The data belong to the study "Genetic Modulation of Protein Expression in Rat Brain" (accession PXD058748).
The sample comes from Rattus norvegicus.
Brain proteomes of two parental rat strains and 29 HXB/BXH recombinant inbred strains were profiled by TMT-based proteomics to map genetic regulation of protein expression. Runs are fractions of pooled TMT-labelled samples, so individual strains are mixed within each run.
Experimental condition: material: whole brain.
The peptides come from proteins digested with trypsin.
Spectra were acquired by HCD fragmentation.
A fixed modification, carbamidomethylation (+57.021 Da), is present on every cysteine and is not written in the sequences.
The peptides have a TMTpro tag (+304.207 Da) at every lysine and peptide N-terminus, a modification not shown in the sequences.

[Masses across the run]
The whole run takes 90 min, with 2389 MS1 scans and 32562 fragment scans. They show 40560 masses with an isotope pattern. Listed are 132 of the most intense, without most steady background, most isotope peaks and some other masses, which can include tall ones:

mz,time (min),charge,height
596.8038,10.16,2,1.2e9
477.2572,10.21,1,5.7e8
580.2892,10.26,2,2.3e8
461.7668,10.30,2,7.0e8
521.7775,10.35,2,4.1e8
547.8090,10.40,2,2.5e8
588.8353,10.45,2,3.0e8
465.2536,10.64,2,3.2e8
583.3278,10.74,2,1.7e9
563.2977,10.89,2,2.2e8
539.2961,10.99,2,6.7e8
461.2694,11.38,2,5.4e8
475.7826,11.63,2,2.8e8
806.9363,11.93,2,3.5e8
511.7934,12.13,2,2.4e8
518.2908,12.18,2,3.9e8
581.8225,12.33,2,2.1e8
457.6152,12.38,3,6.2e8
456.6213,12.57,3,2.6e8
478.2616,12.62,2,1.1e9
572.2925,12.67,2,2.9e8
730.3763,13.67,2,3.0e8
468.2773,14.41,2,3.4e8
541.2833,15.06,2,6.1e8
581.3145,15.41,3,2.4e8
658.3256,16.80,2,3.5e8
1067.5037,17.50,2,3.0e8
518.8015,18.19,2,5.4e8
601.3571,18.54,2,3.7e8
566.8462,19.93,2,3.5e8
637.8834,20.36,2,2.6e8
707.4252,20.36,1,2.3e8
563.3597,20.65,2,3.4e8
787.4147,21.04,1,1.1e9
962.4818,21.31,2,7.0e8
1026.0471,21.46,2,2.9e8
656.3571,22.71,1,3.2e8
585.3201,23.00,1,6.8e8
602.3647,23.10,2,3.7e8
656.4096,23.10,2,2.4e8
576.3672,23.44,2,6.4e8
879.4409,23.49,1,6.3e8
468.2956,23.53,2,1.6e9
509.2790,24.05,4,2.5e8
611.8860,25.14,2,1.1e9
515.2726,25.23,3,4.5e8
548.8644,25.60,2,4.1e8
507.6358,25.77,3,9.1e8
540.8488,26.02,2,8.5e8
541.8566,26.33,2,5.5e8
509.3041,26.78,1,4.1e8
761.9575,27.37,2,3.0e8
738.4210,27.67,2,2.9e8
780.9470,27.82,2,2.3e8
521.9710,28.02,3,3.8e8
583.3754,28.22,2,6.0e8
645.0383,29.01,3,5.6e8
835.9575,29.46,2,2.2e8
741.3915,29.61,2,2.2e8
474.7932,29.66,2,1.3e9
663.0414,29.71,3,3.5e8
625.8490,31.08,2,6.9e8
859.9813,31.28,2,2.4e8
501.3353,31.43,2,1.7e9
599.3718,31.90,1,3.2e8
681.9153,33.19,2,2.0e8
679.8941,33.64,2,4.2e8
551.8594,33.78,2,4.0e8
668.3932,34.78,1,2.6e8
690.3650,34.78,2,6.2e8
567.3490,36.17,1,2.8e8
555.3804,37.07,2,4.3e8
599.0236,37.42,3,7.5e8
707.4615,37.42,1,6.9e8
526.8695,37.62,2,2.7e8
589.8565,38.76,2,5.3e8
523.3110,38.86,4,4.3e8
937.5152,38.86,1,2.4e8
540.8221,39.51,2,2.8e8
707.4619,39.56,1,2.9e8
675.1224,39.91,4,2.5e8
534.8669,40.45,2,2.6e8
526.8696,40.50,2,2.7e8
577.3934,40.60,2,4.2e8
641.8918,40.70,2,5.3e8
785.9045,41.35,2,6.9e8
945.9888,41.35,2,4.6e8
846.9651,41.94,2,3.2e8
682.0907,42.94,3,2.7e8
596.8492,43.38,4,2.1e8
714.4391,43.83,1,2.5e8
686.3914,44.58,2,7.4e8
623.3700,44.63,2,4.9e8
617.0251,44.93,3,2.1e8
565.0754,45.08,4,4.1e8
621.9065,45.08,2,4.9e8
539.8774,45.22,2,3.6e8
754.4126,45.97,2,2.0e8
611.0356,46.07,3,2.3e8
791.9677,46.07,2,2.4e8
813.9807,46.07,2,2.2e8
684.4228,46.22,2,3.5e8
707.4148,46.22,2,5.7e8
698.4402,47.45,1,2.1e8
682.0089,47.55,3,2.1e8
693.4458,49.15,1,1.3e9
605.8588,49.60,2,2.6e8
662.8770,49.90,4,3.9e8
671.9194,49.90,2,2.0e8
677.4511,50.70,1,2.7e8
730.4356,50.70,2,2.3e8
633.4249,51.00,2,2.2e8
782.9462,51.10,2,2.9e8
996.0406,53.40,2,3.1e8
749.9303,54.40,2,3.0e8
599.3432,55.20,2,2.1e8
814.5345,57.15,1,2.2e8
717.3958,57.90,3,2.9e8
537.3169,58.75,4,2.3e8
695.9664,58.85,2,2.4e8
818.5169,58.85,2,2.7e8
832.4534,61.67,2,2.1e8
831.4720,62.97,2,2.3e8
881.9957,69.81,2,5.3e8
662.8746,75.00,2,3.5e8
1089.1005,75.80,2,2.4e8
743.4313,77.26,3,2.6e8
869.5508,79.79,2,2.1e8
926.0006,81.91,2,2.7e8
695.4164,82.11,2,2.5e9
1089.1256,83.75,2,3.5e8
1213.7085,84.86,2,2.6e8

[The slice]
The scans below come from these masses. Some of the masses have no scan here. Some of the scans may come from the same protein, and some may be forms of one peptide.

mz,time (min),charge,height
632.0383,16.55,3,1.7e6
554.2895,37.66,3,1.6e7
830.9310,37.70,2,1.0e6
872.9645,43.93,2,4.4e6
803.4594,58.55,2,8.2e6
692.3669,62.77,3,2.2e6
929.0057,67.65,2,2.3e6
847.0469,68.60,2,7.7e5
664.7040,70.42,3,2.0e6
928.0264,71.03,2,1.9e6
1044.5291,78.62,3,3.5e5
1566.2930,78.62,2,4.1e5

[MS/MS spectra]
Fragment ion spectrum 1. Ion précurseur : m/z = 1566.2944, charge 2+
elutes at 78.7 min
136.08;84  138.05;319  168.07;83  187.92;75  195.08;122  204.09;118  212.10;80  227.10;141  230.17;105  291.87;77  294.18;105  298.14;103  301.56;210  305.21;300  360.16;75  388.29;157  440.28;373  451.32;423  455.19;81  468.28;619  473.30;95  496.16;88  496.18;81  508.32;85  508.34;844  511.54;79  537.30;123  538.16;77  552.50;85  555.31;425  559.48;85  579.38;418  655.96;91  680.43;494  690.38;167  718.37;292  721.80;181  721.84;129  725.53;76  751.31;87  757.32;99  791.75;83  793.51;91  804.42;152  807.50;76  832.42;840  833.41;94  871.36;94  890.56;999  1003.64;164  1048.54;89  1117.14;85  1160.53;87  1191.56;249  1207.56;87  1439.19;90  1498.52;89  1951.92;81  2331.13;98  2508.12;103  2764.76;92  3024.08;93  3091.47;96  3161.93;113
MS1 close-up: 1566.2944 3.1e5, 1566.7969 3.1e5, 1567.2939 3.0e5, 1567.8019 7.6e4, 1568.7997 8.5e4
Fragment assignments: y_1 at 451.32, y_2 at 508.34, y_3 at 579.38, y_4 at 680.43, y_5 at 793.51, y_6 at 890.56, y_7 at 1003.64, b_1 at 468.28, b_2 at 555.31, b_3 at 718.37, b_4 at 832.42, b_7 at 1191.56, b_2-H2O at 537.30, a_1 at 440.28, a_3 at 690.38, a_4 at 804.42, int. NP at 212.10, int. PE at 227.10, int. PEA at 298.14, int. PFD at 360.16, int. PNEN at 455.19, Y immonium at 136.08, whole tag at 305.21
Possible identities:
1. YSYNPFDGPNENPEAELPLTAGK, probability 0.99

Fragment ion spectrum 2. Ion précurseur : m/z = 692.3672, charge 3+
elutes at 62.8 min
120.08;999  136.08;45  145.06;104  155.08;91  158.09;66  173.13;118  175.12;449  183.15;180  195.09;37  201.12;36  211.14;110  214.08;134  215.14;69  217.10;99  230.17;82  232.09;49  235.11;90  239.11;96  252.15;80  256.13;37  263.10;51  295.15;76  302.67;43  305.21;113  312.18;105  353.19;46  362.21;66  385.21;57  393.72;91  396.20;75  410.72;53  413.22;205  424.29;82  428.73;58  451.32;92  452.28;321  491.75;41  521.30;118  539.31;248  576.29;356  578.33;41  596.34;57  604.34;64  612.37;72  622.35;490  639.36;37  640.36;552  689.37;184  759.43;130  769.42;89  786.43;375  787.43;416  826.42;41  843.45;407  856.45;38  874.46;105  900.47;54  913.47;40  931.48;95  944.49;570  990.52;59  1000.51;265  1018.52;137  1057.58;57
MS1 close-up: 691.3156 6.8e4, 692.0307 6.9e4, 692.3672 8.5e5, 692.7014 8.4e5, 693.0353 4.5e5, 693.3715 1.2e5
Fragment assignments: y_1 at 175.12, y_2 at 312.18, y_3 at 413.22, y_4 at 576.29, y_5 at 689.37, y_6 at 786.43, y_6^2 at 393.72, y_7 at 843.45, y_8 at 944.49, y_9 at 1057.58, b_1 at 452.28, b_2 at 539.31, b_3 at 640.36, b_4 at 787.43, b_5 at 874.46, b_6 at 931.48, b_7 at 1018.52, y_1-NH3 at 158.09, y_2-NH3 at 295.15, y_3-NH3 at 396.20, y_7-NH3 at 826.42, b_2-H2O at 521.30, b_3-H2O at 622.35, b_4-H2O at 769.42, b_5-H2O at 856.45, b_6-H2O at 913.47, b_7-H2O at 1000.51, a_1 at 424.29, a_3 at 612.37, a_4 at 759.43, a_7 at 990.52, int. SG at 145.06, int. GP at 155.08, int. SI-CO at 173.13, int. PL-CO at 183.15, int. SI at 201.12, int. PL at 211.14, int. SGS-H2O at 214.08, int. IT at 215.14, int. FS-H2O at 217.10, int. SGS at 232.09, int. FS at 235.11, int. TH at 239.11, int. TGP at 256.13, F immonium at 120.08, Y immonium at 136.08, whole tag at 305.21
Possible identities:
1. FSTFSGSITGPLYTHR, probability 0.99

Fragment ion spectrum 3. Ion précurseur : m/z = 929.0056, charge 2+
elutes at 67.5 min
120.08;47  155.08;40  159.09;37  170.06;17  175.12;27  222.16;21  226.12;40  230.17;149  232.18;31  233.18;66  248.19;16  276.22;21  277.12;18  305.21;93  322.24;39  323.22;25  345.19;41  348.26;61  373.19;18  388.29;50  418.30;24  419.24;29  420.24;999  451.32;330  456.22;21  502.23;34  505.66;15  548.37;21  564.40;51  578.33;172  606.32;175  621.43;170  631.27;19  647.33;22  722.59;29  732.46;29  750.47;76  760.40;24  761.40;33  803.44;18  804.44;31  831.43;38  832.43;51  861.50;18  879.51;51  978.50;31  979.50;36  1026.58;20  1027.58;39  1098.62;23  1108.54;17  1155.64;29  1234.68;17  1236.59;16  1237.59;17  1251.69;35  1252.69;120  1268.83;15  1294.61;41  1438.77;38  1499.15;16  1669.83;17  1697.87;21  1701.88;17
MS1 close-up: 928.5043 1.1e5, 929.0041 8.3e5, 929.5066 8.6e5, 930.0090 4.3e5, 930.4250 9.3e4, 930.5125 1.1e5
Fragment assignments: y_1 at 451.32, y_2 at 564.40, y_3 at 621.43, y_4 at 750.47, y_5 at 879.51, y_6 at 1026.58, y_9 at 1251.69, b_1 at 420.24, b_2 at 606.32, b_4 at 760.40, b_5 at 831.43, b_6 at 978.50, b_8 at 1236.59, y_4-H2O at 732.46, y_5-H2O at 861.50, a_2 at 578.33, a_5 at 803.44, int. PG at 155.08, int. PGA at 226.12, int. FE at 277.12, int. PGAF at 373.19, int. PGAFE at 502.23, int. PGAFEE at 631.27, F immonium at 120.08, W immonium at 159.09, whole tag at 305.21, b_6 iso1 at 979.50, b_8 iso1 at 1237.59
Possible identities:
1. DWPGAFEEGLK, probability 0.99

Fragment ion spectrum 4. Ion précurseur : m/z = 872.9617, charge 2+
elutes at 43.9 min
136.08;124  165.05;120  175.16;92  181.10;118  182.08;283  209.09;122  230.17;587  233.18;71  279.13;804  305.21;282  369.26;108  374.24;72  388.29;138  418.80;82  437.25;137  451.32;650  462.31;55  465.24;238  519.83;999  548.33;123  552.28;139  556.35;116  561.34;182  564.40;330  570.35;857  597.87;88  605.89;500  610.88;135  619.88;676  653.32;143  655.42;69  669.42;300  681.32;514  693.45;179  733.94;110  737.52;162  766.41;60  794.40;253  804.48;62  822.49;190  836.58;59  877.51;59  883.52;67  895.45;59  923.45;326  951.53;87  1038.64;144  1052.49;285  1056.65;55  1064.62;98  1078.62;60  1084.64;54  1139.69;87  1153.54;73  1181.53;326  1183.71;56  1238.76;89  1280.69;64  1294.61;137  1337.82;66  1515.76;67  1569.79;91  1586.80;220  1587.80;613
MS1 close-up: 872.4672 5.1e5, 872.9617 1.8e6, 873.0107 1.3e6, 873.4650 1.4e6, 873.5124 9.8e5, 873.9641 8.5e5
Fragment assignments: y_1 at 451.32, y_2 at 564.40, y_3 at 693.45, y_4 at 822.49, y_5 at 951.53, y_6 at 1064.62, y_8 at 1280.69, b_1 at 465.24, b_2 at 552.28, b_3 at 681.32, b_4 at 794.40, b_5 at 923.45, b_6 at 1052.49, b_7 at 1181.53, b_8 at 1294.61, y_4-H2O at 804.48, a_1 at 437.25, a_3 at 653.32, a_4 at 766.41, a_5 at 895.45, a_7 at 1153.54, whole tag at 305.21
Possible identities:
1. CSELEEELK, probability 0.90

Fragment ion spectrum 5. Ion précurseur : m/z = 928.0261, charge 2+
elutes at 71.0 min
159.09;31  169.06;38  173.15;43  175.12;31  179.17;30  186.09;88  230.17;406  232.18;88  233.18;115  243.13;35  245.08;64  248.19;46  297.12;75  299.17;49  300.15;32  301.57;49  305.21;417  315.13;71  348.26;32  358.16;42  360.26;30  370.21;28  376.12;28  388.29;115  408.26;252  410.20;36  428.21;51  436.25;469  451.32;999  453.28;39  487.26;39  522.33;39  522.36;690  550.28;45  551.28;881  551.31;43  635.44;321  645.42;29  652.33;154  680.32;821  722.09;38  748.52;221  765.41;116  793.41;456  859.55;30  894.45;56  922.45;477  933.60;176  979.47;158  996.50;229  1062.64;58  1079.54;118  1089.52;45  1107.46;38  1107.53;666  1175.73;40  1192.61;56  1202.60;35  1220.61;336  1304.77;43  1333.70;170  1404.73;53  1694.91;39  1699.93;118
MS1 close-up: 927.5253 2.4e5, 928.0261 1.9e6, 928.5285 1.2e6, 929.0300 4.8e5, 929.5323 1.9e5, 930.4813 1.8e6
Fragment assignments: y_1 at 451.32, y_2 at 522.36, y_3 at 635.44, y_4 at 748.52, y_6 at 933.60, y_7 at 1062.64, y_8 at 1175.73, y_9 at 1304.77, b_1 at 436.25, b_2 at 551.28, b_3 at 680.32, b_4 at 793.41, b_5 at 922.45, b_6 at 979.47, b_7 at 1107.53, b_8 at 1220.61, b_9 at 1333.70, b_10 at 1404.73, y_5-NH3 at 859.55, b_7-H2O at 1089.52, b_8-H2O at 1202.60, a_1 at 408.26, a_3 at 652.33, a_4 at 765.41, a_5 at 894.45, a_7 at 1079.54, a_8 at 1192.61, int. GQ at 186.09, int. EL at 243.13, int. DE at 245.08, int. EGQ-H2O at 297.12, int. GQL at 299.17, int. LEG at 300.15, int. EGQ at 315.13, int. DEL at 358.16, int. LEGQ at 428.21, whole tag at 305.21
Possible identities:
1. MDELEGQLLAK, probability 0.99

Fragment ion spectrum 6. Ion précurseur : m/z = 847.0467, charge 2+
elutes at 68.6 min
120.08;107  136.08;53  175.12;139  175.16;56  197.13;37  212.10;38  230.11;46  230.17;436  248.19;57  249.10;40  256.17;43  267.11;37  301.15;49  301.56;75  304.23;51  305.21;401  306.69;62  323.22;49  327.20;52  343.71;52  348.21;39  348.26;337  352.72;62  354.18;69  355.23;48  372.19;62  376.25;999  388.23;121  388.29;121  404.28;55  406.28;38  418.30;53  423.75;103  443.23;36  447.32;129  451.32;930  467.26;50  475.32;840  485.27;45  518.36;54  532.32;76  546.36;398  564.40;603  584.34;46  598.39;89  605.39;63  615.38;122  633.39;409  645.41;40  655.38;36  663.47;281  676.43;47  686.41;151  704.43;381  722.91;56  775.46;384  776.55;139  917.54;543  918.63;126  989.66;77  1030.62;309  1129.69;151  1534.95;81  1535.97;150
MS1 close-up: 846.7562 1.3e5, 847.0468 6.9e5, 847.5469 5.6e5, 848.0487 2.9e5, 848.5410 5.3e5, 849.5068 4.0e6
Fragment assignments: y_1 at 451.32, y_2 at 564.40, y_3 at 663.47, y_4 at 776.55, y_6 at 918.63, y_7 at 989.66, b_1 at 376.25, b_2 at 475.32, b_3 at 546.36, b_4 at 633.39, b_5 at 704.43, b_6 at 775.46, b_8 at 917.54, b_9 at 1030.62, b_10 at 1129.69, b_4-H2O at 615.38, b_5-H2O at 686.41, a_1 at 348.26, a_2 at 447.32, a_3 at 518.36, a_4 at 605.39, a_5 at 676.43, int. ASA-H2O at 212.10, int. ASA at 230.11, int. AAL at 256.17, int. ASAA at 301.15, int. AAAL at 327.20, int. AALV at 355.23, whole tag at 305.21
Possible identities:
1. AVASAAAALVLK, probability 0.99

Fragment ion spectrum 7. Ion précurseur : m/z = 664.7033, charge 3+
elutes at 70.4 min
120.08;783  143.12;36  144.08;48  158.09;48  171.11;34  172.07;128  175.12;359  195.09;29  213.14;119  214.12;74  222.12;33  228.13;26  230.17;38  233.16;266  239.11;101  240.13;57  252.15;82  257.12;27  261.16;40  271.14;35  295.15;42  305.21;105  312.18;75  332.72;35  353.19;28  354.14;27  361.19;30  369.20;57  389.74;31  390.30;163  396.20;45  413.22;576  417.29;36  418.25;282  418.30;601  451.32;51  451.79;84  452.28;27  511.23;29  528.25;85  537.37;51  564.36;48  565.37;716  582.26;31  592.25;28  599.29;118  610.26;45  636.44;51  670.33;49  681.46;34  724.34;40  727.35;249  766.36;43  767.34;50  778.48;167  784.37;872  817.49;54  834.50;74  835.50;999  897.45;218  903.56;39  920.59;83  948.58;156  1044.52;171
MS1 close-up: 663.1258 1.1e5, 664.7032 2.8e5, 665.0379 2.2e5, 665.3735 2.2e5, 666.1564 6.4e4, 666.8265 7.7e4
Fragment assignments: y_1 at 175.12, y_2 at 312.18, y_3 at 413.22, y_4 at 528.25, y_5 at 599.29, y_6 at 670.33, y_7 at 727.35, y_8 at 784.37, y_9 at 897.45, y_10 at 1044.52, b_1 at 418.30, b_2 at 565.37, b_4 at 778.48, b_5 at 835.50, b_6 at 948.58, y_1-NH3 at 158.09, y_2-NH3 at 295.15, y_3-NH3 at 396.20, y_4-NH3 at 511.23, y_5-NH3 at 582.26, y_8-H2O at 766.36, y_8-NH3 at 767.34, b_5-H2O at 817.49, a_1 at 390.30, a_2 at 537.37, a_3 at 636.44, a_6 at 920.59, int. GI-CO at 143.12, int. NG-CO at 144.08, int. GI at 171.11, int. NG at 172.07, int. VN at 214.12, int. IGG at 228.13, int. IF-CO at 233.16, int. TH at 239.11, int. GGAA at 257.12, int. IF at 261.16, int. VNG at 271.14, int. DTH at 354.14, int. FVN at 361.19, F immonium at 120.08, whole tag at 305.21
Possible identities:
1. IFVNGIFIGGAADTHR, probability 0.99

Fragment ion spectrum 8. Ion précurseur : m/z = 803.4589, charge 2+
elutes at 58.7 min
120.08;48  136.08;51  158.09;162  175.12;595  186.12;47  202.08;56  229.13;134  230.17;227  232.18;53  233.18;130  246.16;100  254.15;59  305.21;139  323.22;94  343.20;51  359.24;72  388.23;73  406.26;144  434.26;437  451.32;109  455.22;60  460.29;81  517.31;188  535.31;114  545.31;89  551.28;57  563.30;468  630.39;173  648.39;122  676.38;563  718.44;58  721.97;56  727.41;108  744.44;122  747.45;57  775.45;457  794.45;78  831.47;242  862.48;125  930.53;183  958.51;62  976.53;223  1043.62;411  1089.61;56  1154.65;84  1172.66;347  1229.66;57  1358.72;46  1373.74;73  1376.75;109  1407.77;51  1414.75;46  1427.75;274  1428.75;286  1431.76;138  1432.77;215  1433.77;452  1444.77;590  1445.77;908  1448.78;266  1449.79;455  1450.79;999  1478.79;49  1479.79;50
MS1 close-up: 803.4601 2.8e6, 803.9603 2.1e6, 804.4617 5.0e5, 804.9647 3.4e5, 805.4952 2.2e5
Fragment assignments: y_1 at 175.12, y_2 at 246.16, y_3 at 359.24, y_4 at 460.29, y_5 at 517.31, y_6 at 630.39, y_7 at 744.44, y_8 at 831.47, y_9 at 930.53, y_10 at 1043.62, y_11 at 1172.66, b_1 at 434.26, b_2 at 563.30, b_3 at 676.38, b_4 at 775.45, b_5 at 862.48, b_6 at 976.53, b_7 at 1089.61, y_1-NH3 at 158.09, y_2-NH3 at 229.13, y_7-NH3 at 727.41, y_11-H2O at 1154.65, b_6-H2O at 958.51, b_9-H2O at 1229.66, a_1 at 406.26, a_2 at 535.31, a_3 at 648.39, a_4 at 747.45, precursor-H2O^2 at 794.45, int. SN at 202.08, int. GTIA at 343.20, whole tag at 305.21
Possible identities:
1. EELVSNLGTIAR, probability 0.99

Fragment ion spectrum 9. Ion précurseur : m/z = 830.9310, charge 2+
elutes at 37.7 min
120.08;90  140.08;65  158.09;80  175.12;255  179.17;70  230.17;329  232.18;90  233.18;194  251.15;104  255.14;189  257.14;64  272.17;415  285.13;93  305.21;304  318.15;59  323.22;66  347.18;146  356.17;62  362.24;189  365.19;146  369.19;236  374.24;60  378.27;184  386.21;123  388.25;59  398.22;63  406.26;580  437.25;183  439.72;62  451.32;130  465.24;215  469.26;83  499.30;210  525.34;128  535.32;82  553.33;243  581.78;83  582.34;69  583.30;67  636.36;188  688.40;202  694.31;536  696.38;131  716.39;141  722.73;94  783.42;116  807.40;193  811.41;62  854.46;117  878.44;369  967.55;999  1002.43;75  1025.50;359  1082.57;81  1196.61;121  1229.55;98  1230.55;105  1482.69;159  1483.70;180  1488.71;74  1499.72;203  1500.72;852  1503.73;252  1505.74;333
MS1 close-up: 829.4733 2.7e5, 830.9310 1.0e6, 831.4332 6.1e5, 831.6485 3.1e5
Fragment assignments: y_1 at 175.12, y_2 at 272.17, y_3 at 386.21, y_4 at 499.30, y_5 at 636.36, y_6 at 783.42, y_7 at 854.46, y_8 at 967.55, y_9 at 1082.57, y_11 at 1196.61, b_1 at 465.24, b_4 at 694.31, b_5 at 807.40, b_6 at 878.44, b_7 at 1025.50, b_8^2 at 581.78, y_1-NH3 at 158.09, y_2-NH3 at 255.14, y_3-NH3 at 369.19, a_1 at 437.25, int. HL at 251.15, int. FH-CO at 257.14, int. FH at 285.13, int. AFH at 356.17, int. HLN at 365.19, int. FHL at 398.22, int. IAFH at 469.26, F immonium at 120.08, whole tag at 305.21
Possible identities:
1. CGGDIAFHLNPR, probability 0.99

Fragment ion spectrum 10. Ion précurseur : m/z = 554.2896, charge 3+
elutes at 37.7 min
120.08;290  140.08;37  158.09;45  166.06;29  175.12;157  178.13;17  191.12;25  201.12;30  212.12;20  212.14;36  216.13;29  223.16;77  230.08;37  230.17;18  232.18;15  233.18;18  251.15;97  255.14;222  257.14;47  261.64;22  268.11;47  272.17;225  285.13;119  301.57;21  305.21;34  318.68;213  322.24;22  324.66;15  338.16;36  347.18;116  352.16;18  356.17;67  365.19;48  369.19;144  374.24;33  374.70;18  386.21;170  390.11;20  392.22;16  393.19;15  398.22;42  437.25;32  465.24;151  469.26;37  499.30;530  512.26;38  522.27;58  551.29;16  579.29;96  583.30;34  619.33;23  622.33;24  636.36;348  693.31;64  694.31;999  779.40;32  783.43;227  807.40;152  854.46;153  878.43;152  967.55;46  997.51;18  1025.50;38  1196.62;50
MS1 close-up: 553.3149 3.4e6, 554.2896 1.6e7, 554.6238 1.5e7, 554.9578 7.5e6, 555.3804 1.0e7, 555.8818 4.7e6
Same neutral mass as scan 9, in a different charge state and at about the same time. The peaks in common include that scan's y_2, y_3, y_4, y_5, y_6, y_7, y_8 and y_11.
Fragment assignments: y_1 at 175.12, y_2 at 272.17, y_3 at 386.21, y_4 at 499.30, y_5 at 636.36, y_5^2 at 318.68, y_6 at 783.43, y_6^2 at 392.22, y_7 at 854.46, y_8 at 967.55, y_11 at 1196.62, b_1 at 465.24, b_2 at 522.27, b_3 at 579.29, b_4 at 694.31, b_5 at 807.40, b_6 at 878.43, b_7 at 1025.50, y_1-NH3 at 158.09, y_2-NH3 at 255.14, y_3-NH3 at 369.19, y_5-NH3 at 619.33, a_1 at 437.25, a_3 at 551.29, a_5 at 779.40, a_7 at 997.51, int. HL-CO at 223.16, int. GGD at 230.08, int. HL at 251.15, int. FH-CO at 257.14, int. FH at 285.13, int. AFH at 356.17, int. HLN at 365.19, int. FHL at 398.22, int. IAFH at 469.26, int. FHLN at 512.26, F immonium at 120.08, whole tag at 305.21
Possible identities:
1. CGGDIAFHLNPR, probability 0.99

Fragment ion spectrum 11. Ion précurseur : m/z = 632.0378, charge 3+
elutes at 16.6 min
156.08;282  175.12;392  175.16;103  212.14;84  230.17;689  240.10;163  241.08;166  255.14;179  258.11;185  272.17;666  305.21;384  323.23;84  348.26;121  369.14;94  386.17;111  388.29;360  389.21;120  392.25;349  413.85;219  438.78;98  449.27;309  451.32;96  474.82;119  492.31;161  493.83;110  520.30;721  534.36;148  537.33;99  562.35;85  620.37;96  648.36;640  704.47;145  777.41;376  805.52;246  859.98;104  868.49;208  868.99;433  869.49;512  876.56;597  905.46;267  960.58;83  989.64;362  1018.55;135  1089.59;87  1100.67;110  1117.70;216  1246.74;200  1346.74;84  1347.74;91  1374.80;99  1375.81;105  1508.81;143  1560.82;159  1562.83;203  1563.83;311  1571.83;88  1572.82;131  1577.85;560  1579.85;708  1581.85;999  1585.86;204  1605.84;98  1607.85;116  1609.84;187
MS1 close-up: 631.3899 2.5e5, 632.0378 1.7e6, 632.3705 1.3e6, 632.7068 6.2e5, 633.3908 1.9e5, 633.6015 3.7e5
Fragment assignments: y_1 at 175.12, y_2 at 272.17, y_3 at 704.47, y_4 at 805.52, y_5 at 876.56, y_5^2 at 438.78, y_6 at 989.64, y_7 at 1117.70, y_8 at 1246.74, y_9 at 1374.80, b_1 at 392.25, b_2 at 449.27, b_3 at 520.30, b_4 at 648.36, b_5 at 777.41, b_6 at 905.46, b_7 at 1018.55, b_8 at 1089.59, y_2-NH3 at 255.14, y_7-NH3 at 1100.67, a_3 at 492.31, a_4 at 620.37, int. QE-H2O at 240.10, int. QE at 258.11, int. QEQ at 386.17, int. TK at 534.36, whole tag at 305.21, y_9 iso1 at 1375.81
Possible identities:
1. SGAQEQLATKPR, probability 0.99

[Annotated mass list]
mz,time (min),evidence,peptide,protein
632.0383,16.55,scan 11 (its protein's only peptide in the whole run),SGAQEQLATKPR,Gjc2 (rests on one peptide)
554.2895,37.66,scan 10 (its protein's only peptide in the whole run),CGGDIAFHLNPR,Lgals5 (or a close relative) (rests on one peptide)
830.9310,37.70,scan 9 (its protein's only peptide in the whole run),CGGDIAFHLNPR,Lgals5 (or a close relative) (rests on one peptide)
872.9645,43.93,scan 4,CSELEEELK,Tpm3 (or a close relative)
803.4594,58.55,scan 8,EELVSNLGTIAR,Trap1
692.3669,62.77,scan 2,FSTFSGSITGPLYTHR,Nefm
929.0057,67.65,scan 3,DWPGAFEEGLK,Pex5l
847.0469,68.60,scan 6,AVASAAAALVLK,Tln1
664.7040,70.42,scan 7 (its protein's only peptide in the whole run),IFVNGIFIGGAADTHR,Glrx2 (rests on one peptide)
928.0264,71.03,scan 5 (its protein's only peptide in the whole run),MDELEGQLLAK,Nptxr (rests on one peptide)
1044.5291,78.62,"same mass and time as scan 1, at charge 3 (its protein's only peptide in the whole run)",YSYNPFDGPNENPEAELPLTAGK,Rimbp2 (rests on one peptide)
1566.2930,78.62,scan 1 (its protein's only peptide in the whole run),YSYNPFDGPNENPEAELPLTAGK,Rimbp2 (rests on one peptide)